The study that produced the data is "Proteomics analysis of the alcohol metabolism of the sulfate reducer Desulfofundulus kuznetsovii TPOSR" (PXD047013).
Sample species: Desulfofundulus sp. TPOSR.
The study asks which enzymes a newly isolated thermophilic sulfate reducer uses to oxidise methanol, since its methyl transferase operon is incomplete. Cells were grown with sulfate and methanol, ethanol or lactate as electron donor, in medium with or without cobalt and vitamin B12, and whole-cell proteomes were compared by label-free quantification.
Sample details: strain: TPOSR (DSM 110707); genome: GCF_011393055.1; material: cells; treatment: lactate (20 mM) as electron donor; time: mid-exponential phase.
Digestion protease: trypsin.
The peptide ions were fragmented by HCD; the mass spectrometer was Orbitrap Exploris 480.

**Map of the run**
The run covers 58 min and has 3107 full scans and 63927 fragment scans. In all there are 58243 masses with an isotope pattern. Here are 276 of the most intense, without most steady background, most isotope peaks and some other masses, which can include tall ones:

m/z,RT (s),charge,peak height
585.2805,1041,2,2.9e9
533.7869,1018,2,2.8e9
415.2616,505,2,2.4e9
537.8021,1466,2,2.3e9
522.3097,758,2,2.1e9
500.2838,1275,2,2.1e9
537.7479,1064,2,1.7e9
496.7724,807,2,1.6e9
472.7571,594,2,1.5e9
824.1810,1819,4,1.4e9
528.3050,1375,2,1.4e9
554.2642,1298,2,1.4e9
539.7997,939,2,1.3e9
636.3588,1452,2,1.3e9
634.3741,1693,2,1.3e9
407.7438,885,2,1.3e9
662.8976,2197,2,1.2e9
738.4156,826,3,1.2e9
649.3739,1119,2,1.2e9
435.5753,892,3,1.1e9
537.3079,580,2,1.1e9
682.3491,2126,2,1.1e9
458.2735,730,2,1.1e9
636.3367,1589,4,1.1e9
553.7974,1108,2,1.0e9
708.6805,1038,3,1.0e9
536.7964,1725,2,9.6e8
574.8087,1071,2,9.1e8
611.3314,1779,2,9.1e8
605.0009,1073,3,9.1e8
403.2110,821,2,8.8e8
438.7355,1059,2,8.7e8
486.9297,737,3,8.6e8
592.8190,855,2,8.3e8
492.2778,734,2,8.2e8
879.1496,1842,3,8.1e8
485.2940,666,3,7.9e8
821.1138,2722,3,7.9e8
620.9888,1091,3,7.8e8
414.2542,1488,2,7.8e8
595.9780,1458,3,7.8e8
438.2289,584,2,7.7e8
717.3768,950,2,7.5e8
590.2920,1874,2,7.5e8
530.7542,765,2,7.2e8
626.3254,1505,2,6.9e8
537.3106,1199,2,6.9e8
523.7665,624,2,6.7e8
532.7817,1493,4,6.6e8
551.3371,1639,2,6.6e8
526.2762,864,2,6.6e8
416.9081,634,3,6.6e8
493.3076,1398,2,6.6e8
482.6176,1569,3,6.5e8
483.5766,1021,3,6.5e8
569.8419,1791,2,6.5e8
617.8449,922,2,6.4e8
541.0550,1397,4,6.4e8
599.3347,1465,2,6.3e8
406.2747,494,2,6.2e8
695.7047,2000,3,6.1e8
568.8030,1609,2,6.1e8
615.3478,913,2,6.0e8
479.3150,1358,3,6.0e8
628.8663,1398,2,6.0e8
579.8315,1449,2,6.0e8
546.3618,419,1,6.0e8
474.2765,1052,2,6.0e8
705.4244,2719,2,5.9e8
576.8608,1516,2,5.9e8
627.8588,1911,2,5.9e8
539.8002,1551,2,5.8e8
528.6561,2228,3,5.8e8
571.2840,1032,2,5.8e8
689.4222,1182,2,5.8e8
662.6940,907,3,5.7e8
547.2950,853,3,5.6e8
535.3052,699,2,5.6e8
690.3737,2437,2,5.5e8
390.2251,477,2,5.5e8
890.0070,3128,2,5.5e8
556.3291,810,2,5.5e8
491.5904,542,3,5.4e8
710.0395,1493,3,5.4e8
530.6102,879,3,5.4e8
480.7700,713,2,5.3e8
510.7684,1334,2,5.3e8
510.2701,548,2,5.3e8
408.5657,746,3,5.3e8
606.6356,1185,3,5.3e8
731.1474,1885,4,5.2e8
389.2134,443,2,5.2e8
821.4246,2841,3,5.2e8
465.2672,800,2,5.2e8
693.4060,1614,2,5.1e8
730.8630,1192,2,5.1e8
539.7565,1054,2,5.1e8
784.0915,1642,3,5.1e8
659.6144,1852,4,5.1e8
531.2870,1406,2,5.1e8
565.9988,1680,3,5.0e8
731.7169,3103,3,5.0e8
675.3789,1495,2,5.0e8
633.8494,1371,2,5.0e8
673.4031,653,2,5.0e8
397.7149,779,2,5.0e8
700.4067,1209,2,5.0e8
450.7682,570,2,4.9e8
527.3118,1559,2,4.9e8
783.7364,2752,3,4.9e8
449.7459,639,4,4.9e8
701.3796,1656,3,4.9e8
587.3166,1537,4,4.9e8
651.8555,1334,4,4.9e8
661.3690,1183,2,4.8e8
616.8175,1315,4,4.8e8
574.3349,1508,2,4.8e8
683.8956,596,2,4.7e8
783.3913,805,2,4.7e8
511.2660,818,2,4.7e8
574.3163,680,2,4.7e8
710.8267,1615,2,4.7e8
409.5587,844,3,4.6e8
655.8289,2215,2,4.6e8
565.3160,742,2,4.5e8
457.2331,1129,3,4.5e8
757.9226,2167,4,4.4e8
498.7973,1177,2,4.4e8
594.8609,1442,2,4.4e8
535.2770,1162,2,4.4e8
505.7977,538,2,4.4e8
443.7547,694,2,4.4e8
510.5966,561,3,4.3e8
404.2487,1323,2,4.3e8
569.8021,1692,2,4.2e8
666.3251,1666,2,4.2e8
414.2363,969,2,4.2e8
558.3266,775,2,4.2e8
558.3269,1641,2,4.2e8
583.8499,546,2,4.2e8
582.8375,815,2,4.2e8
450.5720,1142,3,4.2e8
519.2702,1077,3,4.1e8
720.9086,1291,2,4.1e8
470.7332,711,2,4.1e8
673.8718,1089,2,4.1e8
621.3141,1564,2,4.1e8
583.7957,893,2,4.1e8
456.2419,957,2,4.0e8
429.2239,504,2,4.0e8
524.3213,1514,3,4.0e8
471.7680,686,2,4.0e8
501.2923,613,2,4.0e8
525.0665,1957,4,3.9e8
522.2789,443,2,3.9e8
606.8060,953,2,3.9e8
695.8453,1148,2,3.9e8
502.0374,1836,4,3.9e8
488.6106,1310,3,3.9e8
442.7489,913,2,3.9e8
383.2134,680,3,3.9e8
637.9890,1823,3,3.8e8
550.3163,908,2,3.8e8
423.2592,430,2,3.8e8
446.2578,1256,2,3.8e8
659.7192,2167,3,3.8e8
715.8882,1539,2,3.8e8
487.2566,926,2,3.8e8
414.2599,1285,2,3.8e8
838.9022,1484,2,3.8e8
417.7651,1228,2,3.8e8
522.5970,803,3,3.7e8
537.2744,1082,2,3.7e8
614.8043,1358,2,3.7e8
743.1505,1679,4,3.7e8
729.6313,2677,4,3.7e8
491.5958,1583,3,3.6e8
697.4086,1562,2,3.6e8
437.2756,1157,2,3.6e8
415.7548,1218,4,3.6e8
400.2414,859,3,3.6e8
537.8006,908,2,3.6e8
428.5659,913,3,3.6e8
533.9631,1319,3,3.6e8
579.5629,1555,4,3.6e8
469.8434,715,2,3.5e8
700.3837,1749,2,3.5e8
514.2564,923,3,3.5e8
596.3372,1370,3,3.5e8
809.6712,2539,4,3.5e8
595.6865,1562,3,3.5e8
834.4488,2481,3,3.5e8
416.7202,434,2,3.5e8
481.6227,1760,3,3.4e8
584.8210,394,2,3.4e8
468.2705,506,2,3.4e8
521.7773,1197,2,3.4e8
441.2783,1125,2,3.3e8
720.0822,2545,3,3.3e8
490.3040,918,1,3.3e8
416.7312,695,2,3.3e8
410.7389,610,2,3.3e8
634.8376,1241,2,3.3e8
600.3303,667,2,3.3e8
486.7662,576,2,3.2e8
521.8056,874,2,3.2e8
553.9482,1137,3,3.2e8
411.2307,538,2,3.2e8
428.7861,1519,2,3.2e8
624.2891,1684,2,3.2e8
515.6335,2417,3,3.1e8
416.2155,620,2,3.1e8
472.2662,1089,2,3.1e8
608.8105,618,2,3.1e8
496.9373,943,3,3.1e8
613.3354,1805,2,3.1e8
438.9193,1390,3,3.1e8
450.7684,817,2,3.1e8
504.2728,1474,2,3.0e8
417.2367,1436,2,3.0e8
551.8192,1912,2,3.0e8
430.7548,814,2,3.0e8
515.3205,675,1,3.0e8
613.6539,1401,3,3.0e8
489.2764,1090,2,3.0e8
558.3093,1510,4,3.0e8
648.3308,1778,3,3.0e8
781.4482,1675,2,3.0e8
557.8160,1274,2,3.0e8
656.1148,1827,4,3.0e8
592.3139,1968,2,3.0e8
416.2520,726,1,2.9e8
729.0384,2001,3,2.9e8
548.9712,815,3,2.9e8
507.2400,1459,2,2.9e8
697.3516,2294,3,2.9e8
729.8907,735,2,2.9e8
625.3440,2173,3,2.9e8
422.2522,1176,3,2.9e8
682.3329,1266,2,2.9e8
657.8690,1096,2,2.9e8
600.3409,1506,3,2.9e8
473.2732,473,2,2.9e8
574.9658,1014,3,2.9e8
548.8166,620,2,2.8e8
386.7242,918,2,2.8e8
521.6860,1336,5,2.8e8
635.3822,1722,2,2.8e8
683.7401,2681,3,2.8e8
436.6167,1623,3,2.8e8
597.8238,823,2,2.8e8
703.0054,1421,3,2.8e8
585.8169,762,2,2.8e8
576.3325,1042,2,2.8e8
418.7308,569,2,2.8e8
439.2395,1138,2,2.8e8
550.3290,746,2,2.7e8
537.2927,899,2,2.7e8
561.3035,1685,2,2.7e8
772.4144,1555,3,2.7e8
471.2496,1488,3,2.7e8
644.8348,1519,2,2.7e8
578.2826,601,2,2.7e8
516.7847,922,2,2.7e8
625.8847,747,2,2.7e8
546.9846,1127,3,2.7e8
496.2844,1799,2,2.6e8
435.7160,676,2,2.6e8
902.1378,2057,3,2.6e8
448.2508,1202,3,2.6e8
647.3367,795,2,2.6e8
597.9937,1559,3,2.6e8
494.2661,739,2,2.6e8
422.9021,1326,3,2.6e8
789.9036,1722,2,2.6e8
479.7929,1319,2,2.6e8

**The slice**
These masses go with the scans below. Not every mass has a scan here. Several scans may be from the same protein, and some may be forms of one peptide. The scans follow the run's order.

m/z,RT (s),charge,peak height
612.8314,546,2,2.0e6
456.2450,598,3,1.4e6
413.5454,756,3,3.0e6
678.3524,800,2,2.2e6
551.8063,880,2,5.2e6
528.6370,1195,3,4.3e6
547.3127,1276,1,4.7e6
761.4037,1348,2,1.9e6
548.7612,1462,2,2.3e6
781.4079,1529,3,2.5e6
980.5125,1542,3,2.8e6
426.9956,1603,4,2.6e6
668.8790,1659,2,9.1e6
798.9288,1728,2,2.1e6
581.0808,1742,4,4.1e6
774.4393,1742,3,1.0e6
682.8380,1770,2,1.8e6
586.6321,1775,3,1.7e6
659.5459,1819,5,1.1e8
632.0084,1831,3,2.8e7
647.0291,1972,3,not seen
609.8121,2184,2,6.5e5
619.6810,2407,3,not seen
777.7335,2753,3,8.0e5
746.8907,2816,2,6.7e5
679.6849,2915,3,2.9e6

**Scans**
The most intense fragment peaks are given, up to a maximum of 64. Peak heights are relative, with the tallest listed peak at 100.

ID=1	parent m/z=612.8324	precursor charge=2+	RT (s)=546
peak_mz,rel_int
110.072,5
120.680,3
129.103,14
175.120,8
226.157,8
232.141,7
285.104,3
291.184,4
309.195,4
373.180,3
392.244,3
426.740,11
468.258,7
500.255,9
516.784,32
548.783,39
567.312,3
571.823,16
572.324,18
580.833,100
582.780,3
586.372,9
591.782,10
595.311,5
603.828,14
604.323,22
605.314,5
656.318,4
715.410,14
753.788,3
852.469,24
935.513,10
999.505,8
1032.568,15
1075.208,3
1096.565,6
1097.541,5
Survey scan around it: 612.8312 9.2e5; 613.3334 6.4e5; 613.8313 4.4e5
Interpreted peaks:
- 110.072: Imm-H
- 175.120: y1+
- 226.157: b2+
- 468.258: b8++
- 500.255: y8++
- 548.783: y9++
- 603.828: parent-H2O++
- 604.323: parent-NH3++
- 935.513: b8+
- 999.505: y8+
- 1096.565: y9+
Call: KPQHSPLFDR - 0.45; alternatively another sequence or form - 0.55

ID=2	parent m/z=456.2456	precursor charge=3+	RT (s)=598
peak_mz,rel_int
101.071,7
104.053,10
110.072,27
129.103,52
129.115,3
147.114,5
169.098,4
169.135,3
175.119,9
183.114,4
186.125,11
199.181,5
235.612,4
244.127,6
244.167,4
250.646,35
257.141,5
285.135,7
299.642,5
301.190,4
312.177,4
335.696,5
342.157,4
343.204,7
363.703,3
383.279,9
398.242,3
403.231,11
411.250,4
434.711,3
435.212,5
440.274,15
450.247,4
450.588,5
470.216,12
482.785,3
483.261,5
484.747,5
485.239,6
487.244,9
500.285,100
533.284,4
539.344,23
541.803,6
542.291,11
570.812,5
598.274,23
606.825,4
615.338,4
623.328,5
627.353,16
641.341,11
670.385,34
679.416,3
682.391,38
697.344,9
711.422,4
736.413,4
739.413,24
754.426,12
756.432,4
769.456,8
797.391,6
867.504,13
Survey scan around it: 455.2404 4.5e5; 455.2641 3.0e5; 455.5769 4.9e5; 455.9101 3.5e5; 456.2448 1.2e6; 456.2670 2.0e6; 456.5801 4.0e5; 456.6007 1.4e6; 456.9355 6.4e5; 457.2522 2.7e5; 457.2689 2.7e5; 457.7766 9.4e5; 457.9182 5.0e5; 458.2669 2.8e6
Interpreted peaks:
- 101.071: Imm-Q
- 104.053: Imm-M
- 110.072: Imm-H
- 129.103: y1-H2O+
- 129.115: Imm-R
- 147.114: y1+
- 235.612: b4++
- 257.141: a2+
- 285.135: b2+
- 299.642: b5++
- 335.696: y5++
- 342.157: b3+
- 440.274: y3+
- 470.216: b4+
- 533.284: y9-NH3++
- 539.344: y4+
- 541.803: y9++
- 598.274: b5+
- 606.825: y10-NH3++
- 615.338: y10++
- 670.385: y5+
- 697.344: b6+
- 769.456: y6+
Call: HFGQQVMVHRK - 0.99
Another precursor seems to contribute: ILRPSDGKPVER/3 at m/z 456.27, with y1+ 175.119, b3+ 383.279, y3+ 403.231, y4+ 500.285, b6+ 682.391, b7+ 739.413, b8+ 867.504

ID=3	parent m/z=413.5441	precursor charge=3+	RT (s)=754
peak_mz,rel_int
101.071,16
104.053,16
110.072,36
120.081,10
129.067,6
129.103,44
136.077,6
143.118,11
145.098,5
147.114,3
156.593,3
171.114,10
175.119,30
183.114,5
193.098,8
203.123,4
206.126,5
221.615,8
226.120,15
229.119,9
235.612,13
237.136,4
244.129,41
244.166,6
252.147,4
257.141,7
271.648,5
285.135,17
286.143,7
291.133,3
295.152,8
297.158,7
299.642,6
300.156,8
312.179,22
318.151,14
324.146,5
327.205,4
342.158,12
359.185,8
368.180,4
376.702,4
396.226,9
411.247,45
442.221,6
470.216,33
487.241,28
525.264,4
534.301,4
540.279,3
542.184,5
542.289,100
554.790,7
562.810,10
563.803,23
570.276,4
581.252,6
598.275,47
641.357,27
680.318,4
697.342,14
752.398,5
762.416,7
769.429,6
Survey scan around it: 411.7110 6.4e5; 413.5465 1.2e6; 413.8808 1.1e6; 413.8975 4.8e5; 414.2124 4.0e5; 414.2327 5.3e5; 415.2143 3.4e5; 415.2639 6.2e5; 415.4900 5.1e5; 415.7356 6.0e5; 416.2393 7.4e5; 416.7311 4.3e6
Compared with scan 2, the neutral mass is about 128.10 Da lighter. The peaks in common include scan 2's b2+, b3+, b4+, b4++, b5+, b5++ and b6+. Shifted by that mass, divided by the ion's charge: that scan's y4+ to 411.247 (y3+ here), y5+ to 542.289 (y4+ here), y5++ to 271.648 (y4++ here), y6+ to 641.357 (y5+ here).
Interpreted peaks:
- 101.071: Imm-Q
- 104.053: Imm-M
- 110.072: Imm-H
- 120.081: Imm-F
- 156.593: y2++
- 175.119: y1+
- 206.126: y3++
- 235.612: b4++
- 237.136: VH internal
- 257.141: a2+
- 271.648: y4++
- 285.135: b2+
- 295.152: y2-NH3+
- 299.642: b5++
- 312.179: y2+
- 324.146: b3-H2O+
- 342.158: b3+
- 368.180: MVH internal
- 376.702: y6-NH3++
- 411.247: y3+
- 442.221: a4+
- 470.216: b4+
- 525.264: y4-NH3+
- 542.289: y4+
- 581.252: b5-NH3+
- 598.275: b5+
- 641.357: y5+
- 680.318: b6-NH3+
- 697.342: b6+
Call: HFGQQVMVHR - 0.90

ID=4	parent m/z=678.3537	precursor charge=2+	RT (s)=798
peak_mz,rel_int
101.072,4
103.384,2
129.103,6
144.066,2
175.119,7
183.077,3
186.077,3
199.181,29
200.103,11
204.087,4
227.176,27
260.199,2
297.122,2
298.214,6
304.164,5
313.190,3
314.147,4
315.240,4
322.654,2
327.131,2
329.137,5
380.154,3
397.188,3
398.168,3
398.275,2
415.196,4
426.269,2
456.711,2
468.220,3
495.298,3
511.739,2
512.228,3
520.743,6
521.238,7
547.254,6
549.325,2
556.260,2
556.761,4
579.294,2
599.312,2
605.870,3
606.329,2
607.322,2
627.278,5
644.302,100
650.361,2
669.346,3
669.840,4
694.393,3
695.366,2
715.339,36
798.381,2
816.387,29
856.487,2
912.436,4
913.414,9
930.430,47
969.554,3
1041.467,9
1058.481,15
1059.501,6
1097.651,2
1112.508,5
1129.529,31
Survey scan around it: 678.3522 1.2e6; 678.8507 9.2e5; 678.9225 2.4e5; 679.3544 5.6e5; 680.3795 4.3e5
Interpreted peaks:
- 101.072: Imm-Q
- 175.119: y1+
- 199.181: a2+
- 200.103: AQ internal
- 227.176: b2+
- 298.214: b3+
- 304.164: y2+
- 313.190: LAQ internal
- 314.147: AQN internal
- 322.654: y6++
- 398.275: a4+
- 415.196: y3-H2O+
- 426.269: b4+
- 456.711: y9-H2O++
- 520.743: y10-H2O++
- 521.238: y10-NH3++
- 556.260: y11-H2O++
- 627.278: y6-NH3+
- 644.302: y6+
- 669.346: parent-H2O++
- 669.840: parent-NH3++
- 694.393: b7-H2O+
- 715.339: y7+
- 798.381: y8-H2O+
- 816.387: y8+
- 930.430: y9+
- 1041.467: y10-NH3+
- 1058.481: y10+
- 1112.508: y11-NH3+
- 1129.529: y11+
Call: LLAQNTAPGGEER - 0.99

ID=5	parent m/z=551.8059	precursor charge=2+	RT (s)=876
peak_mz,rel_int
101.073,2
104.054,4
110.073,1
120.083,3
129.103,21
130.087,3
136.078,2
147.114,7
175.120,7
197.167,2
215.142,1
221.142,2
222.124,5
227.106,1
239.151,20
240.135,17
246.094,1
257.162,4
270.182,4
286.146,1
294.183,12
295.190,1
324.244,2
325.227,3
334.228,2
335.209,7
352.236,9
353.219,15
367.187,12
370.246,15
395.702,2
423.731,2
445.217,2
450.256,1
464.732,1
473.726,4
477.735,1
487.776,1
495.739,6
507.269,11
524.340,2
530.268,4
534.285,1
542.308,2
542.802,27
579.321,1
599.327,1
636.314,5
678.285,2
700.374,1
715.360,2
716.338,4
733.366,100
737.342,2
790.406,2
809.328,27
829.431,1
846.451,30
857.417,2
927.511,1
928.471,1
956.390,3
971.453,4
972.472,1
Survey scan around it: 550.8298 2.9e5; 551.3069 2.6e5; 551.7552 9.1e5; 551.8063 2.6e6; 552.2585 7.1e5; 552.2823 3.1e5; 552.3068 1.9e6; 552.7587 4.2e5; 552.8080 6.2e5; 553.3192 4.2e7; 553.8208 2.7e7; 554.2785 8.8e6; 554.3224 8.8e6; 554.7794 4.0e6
Interpreted peaks:
- 101.073: a1+
- 120.083: Imm-F
- 175.120: y1+
- 227.106: PE internal
- 239.151: b2-H2O+
- 240.135: b2-NH3+
- 257.162: b2+
- 352.236: b3-H2O+
- 353.219: b3-NH3+
- 367.187: y6++
- 370.246: b3+
- 423.731: y7++
- 487.776: y8++
- 507.269: y4+
- 542.802: parent-H2O++
- 579.321: b5-NH3+
- 636.314: y5+
- 715.360: y6-H2O+
- 716.338: y6-NH3+
- 733.366: y6+
- 829.431: y7-NH3+
- 846.451: y7+
Call: QKLPEGFQR - 0.99

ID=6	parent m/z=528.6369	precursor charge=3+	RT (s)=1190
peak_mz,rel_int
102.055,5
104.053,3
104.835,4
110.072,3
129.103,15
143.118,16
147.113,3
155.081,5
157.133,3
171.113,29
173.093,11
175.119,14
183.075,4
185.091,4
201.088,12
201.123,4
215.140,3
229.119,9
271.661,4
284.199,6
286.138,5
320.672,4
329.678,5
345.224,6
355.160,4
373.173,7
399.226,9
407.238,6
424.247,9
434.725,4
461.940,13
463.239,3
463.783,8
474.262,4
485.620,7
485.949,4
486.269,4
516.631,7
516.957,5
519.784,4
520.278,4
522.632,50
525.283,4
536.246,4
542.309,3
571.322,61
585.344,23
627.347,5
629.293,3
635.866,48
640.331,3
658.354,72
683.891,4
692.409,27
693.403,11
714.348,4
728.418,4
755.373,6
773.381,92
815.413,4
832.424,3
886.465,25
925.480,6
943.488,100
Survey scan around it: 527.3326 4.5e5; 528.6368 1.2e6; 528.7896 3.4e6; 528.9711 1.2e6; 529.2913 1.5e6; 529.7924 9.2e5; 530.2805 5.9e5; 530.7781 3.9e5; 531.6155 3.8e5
Interpreted peaks:
- 102.055: a1+
- 173.093: a2+
- 175.119: y1+
- 183.075: b2-H2O+
- 201.088: b2+
- 271.661: y4++
- 320.672: b6-H2O++
- 329.678: b6++
- 407.238: y7++
- 424.247: y11+++
- 461.940: y12+++
- 463.783: y8++
- 485.620: y13+++
- 522.632: parent-H2O+++
- 525.283: y4-NH3+
- 542.309: y4+
- 585.344: y10++
- 627.347: b12++
- 635.866: y11++
- 640.331: b6-H2O+
- 683.891: y12-NH3++
- 692.409: y12++
Call: EALTDKLTGLPNRR - 0.99
Another precursor seems to contribute: IGLDSPEAVR/2 at m/z 528.79, with b2+ 171.113, b3+ 284.199, y3+ 345.224, b4+ 399.226, y5+ 571.322, y6+ 658.354, y7+ 773.381, y8+ 886.465, y9+ 943.488

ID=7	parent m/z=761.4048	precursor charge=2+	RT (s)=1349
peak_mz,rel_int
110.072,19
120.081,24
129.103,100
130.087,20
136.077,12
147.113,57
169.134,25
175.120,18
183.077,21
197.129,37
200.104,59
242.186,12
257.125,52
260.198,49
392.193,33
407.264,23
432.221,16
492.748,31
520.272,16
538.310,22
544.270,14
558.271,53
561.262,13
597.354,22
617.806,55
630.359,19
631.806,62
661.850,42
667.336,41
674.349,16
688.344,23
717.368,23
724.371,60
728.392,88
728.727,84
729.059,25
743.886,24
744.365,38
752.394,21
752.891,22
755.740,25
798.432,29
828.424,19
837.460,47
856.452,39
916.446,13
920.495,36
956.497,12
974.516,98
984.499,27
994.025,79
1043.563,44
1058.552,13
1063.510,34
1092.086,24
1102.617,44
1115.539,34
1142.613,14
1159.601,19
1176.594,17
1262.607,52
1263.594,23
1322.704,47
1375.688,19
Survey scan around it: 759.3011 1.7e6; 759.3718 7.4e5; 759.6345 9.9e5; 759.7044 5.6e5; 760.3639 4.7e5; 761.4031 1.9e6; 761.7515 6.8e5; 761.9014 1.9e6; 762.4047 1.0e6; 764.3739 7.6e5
Interpreted peaks:
- 110.072: Imm-H
- 120.081: Imm-F
- 129.103: y1-H2O+
- 130.087: y1-NH3+
- 136.077: Imm-Y
- 147.113: y1+
- 183.077: b2-NH3+
- 200.104: b2+
- 242.186: y2-H2O+
- 257.125: b3+
- 260.198: y2+
- 407.264: y3+
- 492.748: b9++
- 538.310: y4+
- 558.271: b10++
- 631.806: b11++
- 661.850: y11++
- 667.336: y5+
- 688.344: b12++
- 717.368: y12-NH3++
- 724.371: y6+
- 752.394: parent-H2O++
- 752.891: parent-NH3++
- 798.432: b7+
- 837.460: y7+
- 956.497: y8-H2O+
- 974.516: y8+
- 984.499: b9+
- 1102.617: y9+
- 1115.539: b10+
- 1262.607: b11+
- 1322.704: y11+
- 1375.688: b12+
Call: AQGYKHLGEMFIK - 0.99

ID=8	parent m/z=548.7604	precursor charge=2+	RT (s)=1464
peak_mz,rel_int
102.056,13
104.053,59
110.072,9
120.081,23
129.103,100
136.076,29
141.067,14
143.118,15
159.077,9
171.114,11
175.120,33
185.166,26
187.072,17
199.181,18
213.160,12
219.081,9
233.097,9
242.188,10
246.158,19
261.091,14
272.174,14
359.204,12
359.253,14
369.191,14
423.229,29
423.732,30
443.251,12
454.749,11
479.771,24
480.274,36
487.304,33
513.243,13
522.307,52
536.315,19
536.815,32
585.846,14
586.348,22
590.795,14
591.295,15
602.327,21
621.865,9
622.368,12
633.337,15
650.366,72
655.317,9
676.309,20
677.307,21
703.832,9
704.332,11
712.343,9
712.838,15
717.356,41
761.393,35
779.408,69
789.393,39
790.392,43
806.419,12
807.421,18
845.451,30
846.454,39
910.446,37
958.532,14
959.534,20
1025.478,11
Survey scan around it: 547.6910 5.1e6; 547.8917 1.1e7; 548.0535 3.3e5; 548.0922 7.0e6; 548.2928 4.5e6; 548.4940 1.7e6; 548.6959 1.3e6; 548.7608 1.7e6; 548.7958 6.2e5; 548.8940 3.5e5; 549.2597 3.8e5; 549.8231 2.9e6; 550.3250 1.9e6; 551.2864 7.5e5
Interpreted peaks:
- 102.056: Imm-E
- 104.053: Imm-M
- 136.076: Imm-Y
- 159.077: a2+
- 175.120: y1+
- 187.072: b2+
- 246.158: y2+
- 513.243: y8++
- 522.307: y4+
- 633.337: y5-NH3+
- 650.366: y5+
- 761.393: y6-H2O+
- 779.408: y6+
- 910.446: y7+
- 1025.478: y8+
Call: ADMEQYLAR - 0.99
Another precursor seems to contribute: RPDGSYIKFDENAAVIIKDDKSPR/5 at m/z 547.69, with y2+ 272.174, y3+ 359.204, b3+ 369.191, y4+ 487.304, y5+ 602.327, b6+ 676.309, y6+ 717.356, b7+ 789.393, y7+ 845.451, y8+ 958.532

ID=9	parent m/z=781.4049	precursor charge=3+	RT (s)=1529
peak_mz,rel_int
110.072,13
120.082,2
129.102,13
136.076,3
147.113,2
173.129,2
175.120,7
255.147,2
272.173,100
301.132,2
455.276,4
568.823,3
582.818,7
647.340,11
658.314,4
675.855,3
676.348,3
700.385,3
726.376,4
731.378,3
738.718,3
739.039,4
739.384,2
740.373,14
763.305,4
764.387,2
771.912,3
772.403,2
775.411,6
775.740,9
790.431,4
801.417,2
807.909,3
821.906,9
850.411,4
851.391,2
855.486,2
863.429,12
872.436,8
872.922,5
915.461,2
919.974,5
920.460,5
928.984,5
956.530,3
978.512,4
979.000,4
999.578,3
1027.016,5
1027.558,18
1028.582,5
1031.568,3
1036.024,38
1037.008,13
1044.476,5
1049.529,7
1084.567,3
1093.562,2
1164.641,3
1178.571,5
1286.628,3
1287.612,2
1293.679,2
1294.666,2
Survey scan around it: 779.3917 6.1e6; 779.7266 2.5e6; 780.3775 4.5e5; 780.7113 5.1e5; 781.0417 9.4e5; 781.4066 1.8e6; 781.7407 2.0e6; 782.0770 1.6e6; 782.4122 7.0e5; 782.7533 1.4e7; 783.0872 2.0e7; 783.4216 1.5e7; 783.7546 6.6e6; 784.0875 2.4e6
Interpreted peaks:
- 110.072: Imm-H
- 120.082: Imm-F
- 136.076: Imm-Y
- 175.120: y1+
- 255.147: y2-NH3+
- 272.173: y2+
- 455.276: b4+
- 582.818: b11++
- 647.340: b12++
- 658.314: y11++
- 675.855: b13++
- 700.385: y6+
- 731.378: b14-H2O++
- 740.373: b14++
- 775.411: parent-H2O+++
- 775.740: parent-NH3+++
- 821.906: b15++
- 855.486: b8+
- 863.429: b16-H2O++
- 872.436: b16++
- 919.974: b17-H2O++
- 920.460: b17-NH3++
- 928.984: b17++
- 956.530: b9+
- 978.512: b18++
- 999.578: a10+
- 1027.016: b19-H2O++
- 1027.558: b10+
- 1036.024: b19++
- 1049.529: y9+
- 1164.641: b11+
- 1178.571: y10+
- 1293.679: b12+
Call: GQLRPVGFTAHEGEYTIVDPR - 0.99

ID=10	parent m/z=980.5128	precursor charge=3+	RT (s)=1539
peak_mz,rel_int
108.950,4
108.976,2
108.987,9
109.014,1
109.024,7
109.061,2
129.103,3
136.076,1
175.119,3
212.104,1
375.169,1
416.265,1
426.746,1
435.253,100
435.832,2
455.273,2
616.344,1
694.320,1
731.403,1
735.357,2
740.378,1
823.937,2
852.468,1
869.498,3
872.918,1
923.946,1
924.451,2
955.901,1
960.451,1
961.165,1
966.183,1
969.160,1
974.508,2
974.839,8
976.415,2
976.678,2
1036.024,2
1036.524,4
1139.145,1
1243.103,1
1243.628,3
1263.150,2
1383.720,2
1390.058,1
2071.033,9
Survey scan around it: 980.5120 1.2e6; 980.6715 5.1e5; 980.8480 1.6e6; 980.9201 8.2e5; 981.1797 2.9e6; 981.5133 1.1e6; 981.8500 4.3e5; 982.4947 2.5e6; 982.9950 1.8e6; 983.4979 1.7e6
Against scan 9, this peptide measures about 597.32 Da heavier. Shared peaks include scan 9's b4+, b14++, b19++ and y1+. Shifted by that mass: that scan's y2+ to 869.498 (y8+ here).
Interpreted peaks:
- 136.076: Imm-Y
- 175.119: y1+
- 416.265: y4+
- 426.746: y8-NH3++
- 435.253: y8++
- 455.273: b4+
- 616.344: y6+
- 740.378: b14++
- 823.937: y15++
- 852.468: y8-NH3+
- 869.498: y8+
- 974.508: parent-H2O+++
- 974.839: parent-NH3+++
- 1036.024: b19++
- 1036.524: b19++ M+1
- 2071.033: b19+
Call: GQLRPVGFTAHEGEYTIVDPRAEAVAR - 0.90

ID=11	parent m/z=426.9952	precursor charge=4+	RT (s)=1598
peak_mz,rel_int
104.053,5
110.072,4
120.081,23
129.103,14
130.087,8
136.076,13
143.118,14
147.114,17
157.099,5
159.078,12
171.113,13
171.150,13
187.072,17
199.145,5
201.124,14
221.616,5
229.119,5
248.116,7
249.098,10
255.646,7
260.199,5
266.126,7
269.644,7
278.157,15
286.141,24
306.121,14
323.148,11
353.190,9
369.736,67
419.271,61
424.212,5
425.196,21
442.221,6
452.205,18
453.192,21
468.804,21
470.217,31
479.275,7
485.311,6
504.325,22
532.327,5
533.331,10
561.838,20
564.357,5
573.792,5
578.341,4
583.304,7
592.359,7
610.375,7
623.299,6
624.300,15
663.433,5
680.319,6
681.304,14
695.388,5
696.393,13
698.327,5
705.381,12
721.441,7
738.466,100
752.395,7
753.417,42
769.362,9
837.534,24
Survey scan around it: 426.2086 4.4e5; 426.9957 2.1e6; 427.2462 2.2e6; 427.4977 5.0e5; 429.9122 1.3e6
Interpreted peaks:
- 110.072: Imm-H
- 120.081: Imm-F
- 129.103: y1-H2O+
- 130.087: y1-NH3+
- 143.118: AV-CO internal
- 147.114: y1+
- 159.078: DA-CO internal
- 171.113: AV internal
- 171.150: VV-CO internal
- 187.072: DA internal
- 199.145: VV internal
- 201.124: ID-CO internal
- 229.119: ID internal
- 248.116: b2-H2O+
- 249.098: b2-NH3+
- 260.199: y2+
- 266.126: b2+
- 286.141: DAV internal
- 306.121: b3-NH3+
- 323.148: b3+
- 369.736: y6++
- 419.271: y7++
- 442.221: a4+
- 452.205: b4-H2O+
- 453.192: b4-NH3+
- 468.804: y8++
- 470.217: b4+
- 479.275: PRPQ internal
- 485.311: y4+
- 504.325: y9++
- 561.838: y10++
- 583.304: b5+
- 592.359: PRPQL internal
- 680.319: b6-H2O+
- 681.304: b6-NH3+
- 698.327: b6+
- 721.441: y6-NH3+
- 738.466: y6+
- 769.362: b7+
- 837.534: y7+
Call: QHGFIDAVVPRPQLK - 0.99

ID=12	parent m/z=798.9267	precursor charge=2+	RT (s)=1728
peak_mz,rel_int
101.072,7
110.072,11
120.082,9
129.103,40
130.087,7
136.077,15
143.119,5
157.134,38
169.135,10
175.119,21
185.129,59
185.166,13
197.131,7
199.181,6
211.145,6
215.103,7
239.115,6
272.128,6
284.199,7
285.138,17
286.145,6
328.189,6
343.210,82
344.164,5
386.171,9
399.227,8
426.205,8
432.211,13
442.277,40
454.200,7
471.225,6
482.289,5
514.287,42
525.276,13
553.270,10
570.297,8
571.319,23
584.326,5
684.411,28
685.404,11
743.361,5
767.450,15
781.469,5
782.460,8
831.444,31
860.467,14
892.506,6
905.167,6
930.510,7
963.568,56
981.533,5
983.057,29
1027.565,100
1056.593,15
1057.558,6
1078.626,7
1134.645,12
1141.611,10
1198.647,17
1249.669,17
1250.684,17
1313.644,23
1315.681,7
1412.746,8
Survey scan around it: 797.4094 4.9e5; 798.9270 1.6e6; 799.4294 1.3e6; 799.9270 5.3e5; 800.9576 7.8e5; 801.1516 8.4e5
Interpreted peaks:
- 157.134: a2+
- 169.135: PV-CO internal
- 175.119: y1+
- 185.129: b2+
- 197.131: PV internal
- 215.103: VD internal
- 272.128: VDG internal
- 284.199: b3+
- 328.189: LVD internal
- 343.210: y3+
- 344.164: PVM(+15.99) internal
- 386.171: VDGN internal
- 399.227: b4+
- 442.277: y4+
- 482.289: y9-CH4SO++
- 514.287: y9++
- 553.270: b6-NH3+
- 570.297: b6+
- 571.319: y5+
- 684.411: y6+
- 767.450: y7-CH4SO+
- 831.444: y7+
- 930.510: y8+
- 963.568: y9-CH4SO+
- 1027.565: y9+
- 1141.611: y10+
- 1198.647: y11+
- 1249.669: y12-CH4SO+
- 1313.644: y12+
- 1412.746: y13+
Call: ALVDGNPVM(+15.99)LEVPAR - 0.99

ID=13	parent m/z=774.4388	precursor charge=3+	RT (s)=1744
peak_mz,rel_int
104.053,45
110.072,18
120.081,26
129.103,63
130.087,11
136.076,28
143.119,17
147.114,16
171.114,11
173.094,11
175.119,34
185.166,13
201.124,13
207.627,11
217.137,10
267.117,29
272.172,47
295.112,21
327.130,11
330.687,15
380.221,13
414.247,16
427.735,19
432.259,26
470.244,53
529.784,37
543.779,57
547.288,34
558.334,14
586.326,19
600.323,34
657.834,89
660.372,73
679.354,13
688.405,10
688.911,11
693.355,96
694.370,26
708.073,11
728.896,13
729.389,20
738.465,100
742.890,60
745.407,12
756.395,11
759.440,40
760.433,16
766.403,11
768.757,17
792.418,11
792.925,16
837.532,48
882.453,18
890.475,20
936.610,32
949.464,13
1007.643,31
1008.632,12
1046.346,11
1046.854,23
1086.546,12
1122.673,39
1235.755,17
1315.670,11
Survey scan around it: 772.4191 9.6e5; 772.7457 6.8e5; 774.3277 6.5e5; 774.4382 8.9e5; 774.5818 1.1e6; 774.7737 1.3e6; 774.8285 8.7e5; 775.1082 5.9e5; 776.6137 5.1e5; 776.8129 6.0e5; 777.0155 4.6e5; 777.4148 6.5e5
Relative to scan 11, the neutral mass is about 616.34 Da heavier. The peaks in common include that scan's y1+, y6+ and y7+. Shifted by that mass: scan 11's b2+ to 882.453 (b7+ here), b4+ to 1086.546 (b9+ here).
Interpreted peaks:
- 110.072: Imm-H
- 120.081: Imm-F
- 129.103: y1-H2O+
- 130.087: y1-NH3+
- 143.119: AV-CO internal
- 147.114: y1+
- 171.114: AV internal
- 173.094: a2+
- 470.244: b8++
- 543.779: b9++
- 600.323: b10++
- 657.834: b11++
- 693.355: b12++
- 738.465: y6+
- 742.890: b13++
- 745.407: b6+
- 768.757: parent-NH3+++
- 792.418: b14++
- 792.925: b14++ M+1
- 837.532: y7+
- 882.453: b7+
- 936.610: y8+
- 1007.643: y9+
- 1086.546: b9+
- 1122.673: y10+
- 1235.755: y11+
Call: AEFLRQHGFIDAVVPRPQLK - 0.99

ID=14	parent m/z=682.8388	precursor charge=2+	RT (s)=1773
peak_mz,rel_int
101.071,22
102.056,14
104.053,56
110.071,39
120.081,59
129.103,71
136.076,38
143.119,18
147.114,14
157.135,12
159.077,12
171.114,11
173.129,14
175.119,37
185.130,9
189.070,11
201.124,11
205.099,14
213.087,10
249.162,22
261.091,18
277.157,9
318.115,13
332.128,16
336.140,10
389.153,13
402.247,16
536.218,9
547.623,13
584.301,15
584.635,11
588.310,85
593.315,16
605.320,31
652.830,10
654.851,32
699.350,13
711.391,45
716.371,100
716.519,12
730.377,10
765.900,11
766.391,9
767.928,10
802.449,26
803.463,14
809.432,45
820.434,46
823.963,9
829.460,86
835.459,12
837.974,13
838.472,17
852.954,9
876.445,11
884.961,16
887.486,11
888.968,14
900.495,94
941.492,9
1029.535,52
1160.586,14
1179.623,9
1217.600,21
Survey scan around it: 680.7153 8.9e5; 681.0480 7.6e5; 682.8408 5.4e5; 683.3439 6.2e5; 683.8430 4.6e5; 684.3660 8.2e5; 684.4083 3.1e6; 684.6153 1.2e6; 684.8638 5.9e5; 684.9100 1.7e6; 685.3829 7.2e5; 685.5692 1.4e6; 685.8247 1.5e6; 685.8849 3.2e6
Interpreted peaks:
- 101.071: Imm-Q
- 102.056: Imm-E
- 104.053: Imm-M
- 120.081: Imm-F
- 157.135: AL-CO internal
- 175.119: y1+
- 185.130: AL internal
- 189.070: GM internal
- 205.099: b2+
- 261.091: ME internal
- 318.115: GME internal
- 332.128: MEA internal
- 336.140: b3+
- 389.153: GMEA internal
- 402.247: y3+
- 536.218: b5+
- 588.310: y5+
- 699.350: y6-NH3+
- 716.371: y6+
- 829.460: y7+
- 900.495: y8+
- 1029.535: y9+
- 1160.586: y10+
- 1217.600: y11+
Call: FGMEALQGEINR - 0.99

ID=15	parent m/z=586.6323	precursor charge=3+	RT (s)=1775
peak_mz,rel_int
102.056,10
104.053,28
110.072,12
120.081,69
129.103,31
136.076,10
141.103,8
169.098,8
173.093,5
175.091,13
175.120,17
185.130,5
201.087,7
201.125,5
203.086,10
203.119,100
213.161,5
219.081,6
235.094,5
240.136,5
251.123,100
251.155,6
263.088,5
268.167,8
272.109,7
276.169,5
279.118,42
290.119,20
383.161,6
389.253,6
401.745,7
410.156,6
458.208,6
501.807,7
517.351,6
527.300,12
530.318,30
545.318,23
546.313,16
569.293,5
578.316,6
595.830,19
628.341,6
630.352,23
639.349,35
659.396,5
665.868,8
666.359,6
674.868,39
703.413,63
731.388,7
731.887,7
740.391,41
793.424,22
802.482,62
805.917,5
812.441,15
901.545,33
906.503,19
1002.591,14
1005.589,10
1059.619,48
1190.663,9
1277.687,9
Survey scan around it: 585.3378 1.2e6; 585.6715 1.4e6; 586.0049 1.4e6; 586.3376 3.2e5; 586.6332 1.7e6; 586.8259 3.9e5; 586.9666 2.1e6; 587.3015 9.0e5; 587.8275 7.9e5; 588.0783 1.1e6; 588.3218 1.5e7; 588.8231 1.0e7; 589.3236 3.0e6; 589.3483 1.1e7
Interpreted peaks:
- 102.056: Imm-E
- 104.053: Imm-M
- 120.081: Imm-F
- 175.091: MA-CO internal
- 175.120: y1+
- 201.125: TV internal
- 203.086: MA internal
- 219.081: SM internal
- 235.094: MM-CO internal
- 251.123: a2+
- 263.088: MM internal
- 272.109: MAS-H2O internal
- 276.169: y2+
- 279.118: b2+
- 290.119: MAS internal
- 389.253: y3+
- 401.745: y7++
- 410.156: b3+
- 501.807: y9++
- 517.351: y4+
- 530.318: y10++
- 595.830: y11++
- 630.352: y12-H2O++
- 639.349: y12++
- 665.868: y13-H2O++
- 666.359: y13-NH3++
- 674.868: y13++
- 703.413: y6+
- 731.388: y14-H2O++
- 731.887: y14-NH3++
- 740.391: y14++
- 802.482: y7+
- 805.917: y15++
- 901.545: y8+
- 1002.591: y9+
- 1059.619: y10+
- 1190.663: y11+
- 1277.687: y12+
Call: FMMASMGTVVGEKITR - 0.99

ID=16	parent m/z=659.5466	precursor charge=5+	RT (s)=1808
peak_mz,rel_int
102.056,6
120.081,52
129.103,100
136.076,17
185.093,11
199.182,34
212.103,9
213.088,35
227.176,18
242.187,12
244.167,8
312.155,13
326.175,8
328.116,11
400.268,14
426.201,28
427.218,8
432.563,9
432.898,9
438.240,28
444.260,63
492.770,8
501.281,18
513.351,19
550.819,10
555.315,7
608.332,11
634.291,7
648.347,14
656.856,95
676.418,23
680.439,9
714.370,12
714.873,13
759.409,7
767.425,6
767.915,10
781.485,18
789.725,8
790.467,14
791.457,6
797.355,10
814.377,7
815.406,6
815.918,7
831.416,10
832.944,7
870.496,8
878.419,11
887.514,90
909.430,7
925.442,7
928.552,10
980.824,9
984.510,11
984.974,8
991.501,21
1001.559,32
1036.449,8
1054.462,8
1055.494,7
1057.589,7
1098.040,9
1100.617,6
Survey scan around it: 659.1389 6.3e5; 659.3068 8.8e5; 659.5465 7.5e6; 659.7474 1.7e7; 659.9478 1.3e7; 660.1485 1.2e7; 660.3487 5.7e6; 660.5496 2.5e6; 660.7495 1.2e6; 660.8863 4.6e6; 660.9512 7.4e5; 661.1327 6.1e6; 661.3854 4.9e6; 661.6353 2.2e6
Interpreted peaks: none made
Call: no reliable match

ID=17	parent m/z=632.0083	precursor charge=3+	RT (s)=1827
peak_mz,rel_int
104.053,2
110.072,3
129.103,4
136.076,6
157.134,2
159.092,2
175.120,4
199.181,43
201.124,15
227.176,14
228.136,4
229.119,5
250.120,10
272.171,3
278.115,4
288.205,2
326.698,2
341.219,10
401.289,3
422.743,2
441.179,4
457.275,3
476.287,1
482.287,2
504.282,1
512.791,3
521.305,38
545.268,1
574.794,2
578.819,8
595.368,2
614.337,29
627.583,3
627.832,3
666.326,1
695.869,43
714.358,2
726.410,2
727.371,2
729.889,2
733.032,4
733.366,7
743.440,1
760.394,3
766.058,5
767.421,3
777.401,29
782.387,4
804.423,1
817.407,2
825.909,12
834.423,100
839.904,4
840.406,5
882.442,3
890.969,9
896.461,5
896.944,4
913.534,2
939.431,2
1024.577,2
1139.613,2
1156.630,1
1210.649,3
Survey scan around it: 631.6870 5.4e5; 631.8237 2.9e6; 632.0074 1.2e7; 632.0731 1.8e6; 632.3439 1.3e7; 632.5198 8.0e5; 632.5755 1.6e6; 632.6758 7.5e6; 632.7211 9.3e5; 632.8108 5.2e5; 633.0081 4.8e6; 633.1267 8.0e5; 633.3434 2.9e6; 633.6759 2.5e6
Interpreted peaks:
- 104.053: Imm-M
- 136.076: Imm-Y
- 175.120: y1+
- 199.181: a2+
- 227.176: b2+
- 228.136: IN internal
- 250.120: NY-CO internal
- 272.171: y2+
- 278.115: NY internal
- 341.219: b3+
- 441.179: NYY internal
- 457.275: y8++
- 476.287: a4+
- 482.287: y4-NH3+
- 504.282: b4+
- 512.791: y9-NH3++
- 521.305: y9++
- 578.819: y10++
- 595.368: y5-NH3+
- 614.337: y11++
- 695.869: y12++
- 726.410: y6-NH3+
- 743.440: y6+
- 777.401: y13++
- 825.909: y14-NH3++
- 834.423: y14++
- 890.969: y15++
- 1024.577: y9-NH3+
- 1139.613: y10-NH3+
- 1156.630: y10+
- 1210.649: y11-NH3+
Call: LINYYADQGLMLARPR - 0.99

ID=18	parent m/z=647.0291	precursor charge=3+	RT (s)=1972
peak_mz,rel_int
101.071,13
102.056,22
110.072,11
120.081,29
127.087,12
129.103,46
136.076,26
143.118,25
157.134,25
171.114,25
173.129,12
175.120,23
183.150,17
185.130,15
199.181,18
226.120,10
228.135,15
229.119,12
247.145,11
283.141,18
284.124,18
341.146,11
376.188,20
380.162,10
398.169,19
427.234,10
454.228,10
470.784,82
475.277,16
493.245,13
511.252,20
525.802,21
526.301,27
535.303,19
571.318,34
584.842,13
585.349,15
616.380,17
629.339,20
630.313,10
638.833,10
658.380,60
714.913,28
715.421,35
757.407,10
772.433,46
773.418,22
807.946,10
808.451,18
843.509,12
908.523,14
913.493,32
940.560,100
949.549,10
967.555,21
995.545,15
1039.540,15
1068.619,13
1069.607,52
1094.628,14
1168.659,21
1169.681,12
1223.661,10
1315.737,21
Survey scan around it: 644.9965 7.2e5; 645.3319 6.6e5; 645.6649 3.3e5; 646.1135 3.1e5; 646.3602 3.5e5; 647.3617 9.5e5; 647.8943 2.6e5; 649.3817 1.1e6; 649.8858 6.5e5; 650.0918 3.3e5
Interpreted peaks:
- 102.056: Imm-E
- 120.081: Imm-F
- 143.118: a2+
- 157.134: LA-CO internal
- 171.114: b2+
- 175.120: y1+
- 185.130: LA internal
- 226.120: GPA internal
- 228.135: b3+
- 229.119: DI internal
- 247.145: FV internal
- 283.141: GGPA internal
- 284.124: PAD internal
- 341.146: GPAD internal
- 376.188: DIF internal
- 470.784: y9++
- 493.245: b6-H2O+
- 511.252: b6+
- 526.301: y10-H2O++
- 535.303: y10++
- 571.318: y16+++
- 584.842: y11++
- 585.349: y11++ M+1
- 616.380: y5+
- 658.380: y12++
- 714.913: y13++
- 772.433: y14++
- 807.946: y15++
- 808.451: y15++ M+1
- 843.509: y8+
- 913.493: y18++
- 940.560: y9+
- 1069.607: y10+
- 1168.659: y11+
- 1315.737: y12+
Call: IGGPADIFVEPAGVKELAR - 0.99

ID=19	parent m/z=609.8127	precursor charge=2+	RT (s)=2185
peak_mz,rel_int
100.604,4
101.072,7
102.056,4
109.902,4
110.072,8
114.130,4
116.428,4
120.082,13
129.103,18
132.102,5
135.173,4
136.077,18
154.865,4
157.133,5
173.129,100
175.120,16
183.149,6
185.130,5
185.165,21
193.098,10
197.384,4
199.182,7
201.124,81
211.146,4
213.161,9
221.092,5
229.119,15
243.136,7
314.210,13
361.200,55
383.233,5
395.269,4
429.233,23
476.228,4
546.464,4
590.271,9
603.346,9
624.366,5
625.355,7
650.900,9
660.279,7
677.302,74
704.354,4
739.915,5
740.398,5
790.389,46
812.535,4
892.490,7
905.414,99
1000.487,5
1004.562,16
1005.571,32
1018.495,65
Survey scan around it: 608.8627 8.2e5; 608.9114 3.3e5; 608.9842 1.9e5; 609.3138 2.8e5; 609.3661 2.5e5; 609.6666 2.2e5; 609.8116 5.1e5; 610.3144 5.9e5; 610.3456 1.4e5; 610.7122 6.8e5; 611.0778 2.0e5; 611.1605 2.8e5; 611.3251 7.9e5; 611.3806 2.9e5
Interpreted peaks:
- 173.129: a2+
- 175.120: y1+
- 201.124: b2+
- 229.119: LD internal
- 314.210: b3+
- 361.200: y2+
- 429.233: b4+
- 476.228: y3+
- 590.271: y4+
- 660.279: y5-NH3+
- 677.302: y5+
- 790.389: y6+
- 905.414: y7+
- 1000.487: y8-H2O+
- 1018.495: y8+
Call: SLLDISNDWR - 0.99

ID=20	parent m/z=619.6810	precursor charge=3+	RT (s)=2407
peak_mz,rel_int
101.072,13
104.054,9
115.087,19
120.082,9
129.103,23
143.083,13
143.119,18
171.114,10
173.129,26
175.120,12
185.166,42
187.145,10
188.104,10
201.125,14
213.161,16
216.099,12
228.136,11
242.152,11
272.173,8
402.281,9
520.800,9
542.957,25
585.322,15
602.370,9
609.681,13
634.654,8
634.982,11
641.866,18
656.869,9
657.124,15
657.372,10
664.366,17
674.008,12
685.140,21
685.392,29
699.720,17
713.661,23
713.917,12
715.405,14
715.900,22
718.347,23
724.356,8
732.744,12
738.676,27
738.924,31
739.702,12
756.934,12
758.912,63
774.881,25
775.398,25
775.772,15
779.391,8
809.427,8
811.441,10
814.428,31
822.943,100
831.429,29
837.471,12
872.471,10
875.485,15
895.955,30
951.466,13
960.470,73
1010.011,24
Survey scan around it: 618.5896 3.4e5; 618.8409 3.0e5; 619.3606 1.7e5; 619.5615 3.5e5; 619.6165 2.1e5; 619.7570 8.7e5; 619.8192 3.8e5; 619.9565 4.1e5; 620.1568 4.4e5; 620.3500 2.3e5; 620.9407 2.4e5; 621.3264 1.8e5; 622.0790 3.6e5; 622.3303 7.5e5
Interpreted peaks: none made
Call: not identified

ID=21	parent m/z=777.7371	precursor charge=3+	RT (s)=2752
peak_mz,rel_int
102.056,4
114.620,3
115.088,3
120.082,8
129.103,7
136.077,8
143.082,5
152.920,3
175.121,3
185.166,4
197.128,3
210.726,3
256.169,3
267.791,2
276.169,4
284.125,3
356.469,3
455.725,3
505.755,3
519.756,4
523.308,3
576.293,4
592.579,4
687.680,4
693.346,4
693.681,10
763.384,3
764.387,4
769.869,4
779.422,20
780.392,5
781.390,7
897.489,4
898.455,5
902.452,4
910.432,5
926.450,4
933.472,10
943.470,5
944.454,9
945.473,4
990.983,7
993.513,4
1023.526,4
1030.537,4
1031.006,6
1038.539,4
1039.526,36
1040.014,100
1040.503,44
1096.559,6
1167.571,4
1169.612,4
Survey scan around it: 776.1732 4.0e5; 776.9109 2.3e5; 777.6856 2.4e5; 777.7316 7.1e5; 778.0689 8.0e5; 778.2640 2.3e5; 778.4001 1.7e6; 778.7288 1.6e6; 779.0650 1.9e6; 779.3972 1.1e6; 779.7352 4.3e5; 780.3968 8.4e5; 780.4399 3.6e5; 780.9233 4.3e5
Interpreted peaks: none made
Call: no confident match

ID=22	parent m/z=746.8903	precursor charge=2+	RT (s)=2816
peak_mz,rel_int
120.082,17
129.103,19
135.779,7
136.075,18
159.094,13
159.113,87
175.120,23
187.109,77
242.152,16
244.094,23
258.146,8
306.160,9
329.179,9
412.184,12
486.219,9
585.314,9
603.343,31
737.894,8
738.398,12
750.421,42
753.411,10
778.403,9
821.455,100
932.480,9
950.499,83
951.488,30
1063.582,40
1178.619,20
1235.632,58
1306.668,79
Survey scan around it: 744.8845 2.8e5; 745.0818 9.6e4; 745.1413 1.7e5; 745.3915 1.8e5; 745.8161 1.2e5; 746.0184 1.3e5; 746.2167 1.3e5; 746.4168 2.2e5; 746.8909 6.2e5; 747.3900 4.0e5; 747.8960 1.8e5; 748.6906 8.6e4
Interpreted peaks:
- 120.082: Imm-F
- 159.113: a2+
- 175.120: y1+
- 187.109: b2+
- 244.094: AGD internal
- 258.146: b3+
- 412.184: b5-H2O+
- 603.343: y5+
- 750.421: y6+
- 821.455: y7+
- 932.480: y8-H2O+
- 950.499: y8+
- 1063.582: y9+
- 1178.619: y10+
- 1235.632: y11+
- 1306.668: y12+
Call: SVAGDLEAFSELVR - 0.99

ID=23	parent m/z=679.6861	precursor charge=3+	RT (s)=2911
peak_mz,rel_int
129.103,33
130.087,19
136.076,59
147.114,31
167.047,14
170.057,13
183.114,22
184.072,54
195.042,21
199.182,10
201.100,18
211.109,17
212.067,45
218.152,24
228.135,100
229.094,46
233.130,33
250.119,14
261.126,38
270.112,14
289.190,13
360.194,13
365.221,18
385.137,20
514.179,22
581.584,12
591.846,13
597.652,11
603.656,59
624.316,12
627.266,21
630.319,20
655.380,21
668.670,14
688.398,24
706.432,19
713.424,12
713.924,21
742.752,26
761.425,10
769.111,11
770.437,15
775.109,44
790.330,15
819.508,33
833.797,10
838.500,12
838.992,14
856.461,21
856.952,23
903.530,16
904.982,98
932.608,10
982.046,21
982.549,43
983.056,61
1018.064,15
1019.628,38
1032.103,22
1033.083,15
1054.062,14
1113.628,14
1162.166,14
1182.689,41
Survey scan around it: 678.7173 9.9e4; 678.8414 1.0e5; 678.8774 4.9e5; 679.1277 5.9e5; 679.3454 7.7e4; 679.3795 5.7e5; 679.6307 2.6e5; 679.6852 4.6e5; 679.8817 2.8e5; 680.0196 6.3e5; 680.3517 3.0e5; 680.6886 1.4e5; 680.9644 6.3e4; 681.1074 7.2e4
Interpreted peaks: none made
Call: no confident match

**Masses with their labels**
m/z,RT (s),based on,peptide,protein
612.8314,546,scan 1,KPQHSPLFDR (only a guess),"a variant or close relative of 3'-phosphate/5'-hydroxy nucleic acid ligase (A0A1M6DNX5), if the peptide is right"
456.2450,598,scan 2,HFGQQVMVHRK,3'-phosphate/5'-hydroxy nucleic acid ligase (A0A1M6DNX5)
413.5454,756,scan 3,HFGQQVMVHR,3'-phosphate/5'-hydroxy nucleic acid ligase (A0A1M6DNX5)
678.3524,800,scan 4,LLAQNTAPGGEER,Anti-sigma factor antagonist (A0A1M6M1U2)
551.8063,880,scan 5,QKLPEGFQR,accD
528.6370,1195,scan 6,EALTDKLTGLPNRR,Diguanylate cyclase (GGDEF) domain-containing protein (A0A1M6EIT5)
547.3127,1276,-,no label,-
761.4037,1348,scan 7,AQGYKHLGEMFIK,Copper amine oxidase-like N-terminal domain-containing protein (A0A6N7IWI9)
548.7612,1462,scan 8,ADMEQYLAR,murB
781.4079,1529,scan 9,GQLRPVGFTAHEGEYTIVDPR,"Radical SAM superfamily enzyme YgiQ, UPF0313 family (A0A1M6M6W0)"
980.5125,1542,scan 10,GQLRPVGFTAHEGEYTIVDPRAEAVAR,"Radical SAM superfamily enzyme YgiQ, UPF0313 family (A0A1M6M6W0)"
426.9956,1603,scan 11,QHGFIDAVVPRPQLK,accD
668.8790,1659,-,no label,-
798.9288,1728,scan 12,ALVDGNPVM(+15.99)LEVPAR,Copper amine oxidase-like N-terminal domain-containing protein (A0A6N7IWI9)
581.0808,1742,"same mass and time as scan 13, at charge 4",AEFLRQHGFIDAVVPRPQLK,accD
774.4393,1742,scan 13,AEFLRQHGFIDAVVPRPQLK,accD
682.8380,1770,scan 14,FGMEALQGEINR,Diguanylate cyclase (GGDEF) domain-containing protein (A0A1M6EIT5)
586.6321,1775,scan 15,FMMASMGTVVGEKITR,accD
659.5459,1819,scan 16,no label,-
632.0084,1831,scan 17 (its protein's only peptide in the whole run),LINYYADQGLMLARPR,Amino-acid N-acetyltransferase (A0A1M6J4G6) (rests on one peptide)
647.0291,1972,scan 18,IGGPADIFVEPAGVKELAR,murB
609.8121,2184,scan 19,SLLDISNDWR,Anti-sigma factor antagonist (A0A1M6M1U2)
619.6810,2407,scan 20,no label,-
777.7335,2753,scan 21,no label,-
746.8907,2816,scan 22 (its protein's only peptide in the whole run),SVAGDLEAFSELVR,"RNA polymerase, sigma-24 subunit, RpoE (A0A1M6IIT9) (rests on one peptide)"
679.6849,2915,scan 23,no label,-

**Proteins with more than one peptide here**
- Scans 2 and 3: 2 peptides of 3'-phosphate/5'-hydroxy nucleic acid ligase (SAMN02745219_00991, A0A1M6DNX5, Desulfofundulus thermosubterraneus). These scans cover residues 263-273 of its 384 residues. Scan 1 may belong here too.
- Scans 4 and 19: 2 peptides of Anti-sigma factor antagonist (SAMN02745219_03303, A0A1M6M1U2, Desulfofundulus thermosubterraneus). These scans cover residues 58-67 and 94-106 of its 106 residues.
- Scans 5, 11, 13 and 15: 4 peptides of Acetyl-coenzyme A carboxylase carboxyl transferase subunit beta (accD, A0A1M6K740, Desulfofundulus thermosubterraneus). These scans cover residues 129-144 and 239-267 of its 280 residues.
- Scans 6 and 14: 2 peptides of Diguanylate cyclase (GGDEF) domain-containing protein (SAMN02745219_01212, A0A1M6EIT5, Desulfofundulus thermosubterraneus). These scans cover residues 223-248 of its 388 residues.
- Scans 7 and 12: 2 peptides of Copper amine oxidase-like N-terminal domain-containing protein (GFC01_14915, A0A6N7IWI9, Desulfofundulus thermobenzoicus). These scans cover residues 160-172 and 274-288 of its 321 residues.
- Scans 8 and 18: 2 peptides of UDP-N-acetylenolpyruvoylglucosamine reductase (murB, A0A1M6CCY3, Desulfofundulus thermosubterraneus). These scans cover residues 32-50 and 204-212 of its 303 residues.
- Scans 9 and 10: 2 peptides of Radical SAM superfamily enzyme YgiQ, UPF0313 family (SAMN02745219_03348, A0A1M6M6W0, Desulfofundulus thermosubterraneus). These scans cover residues 404-430 of its 533 residues.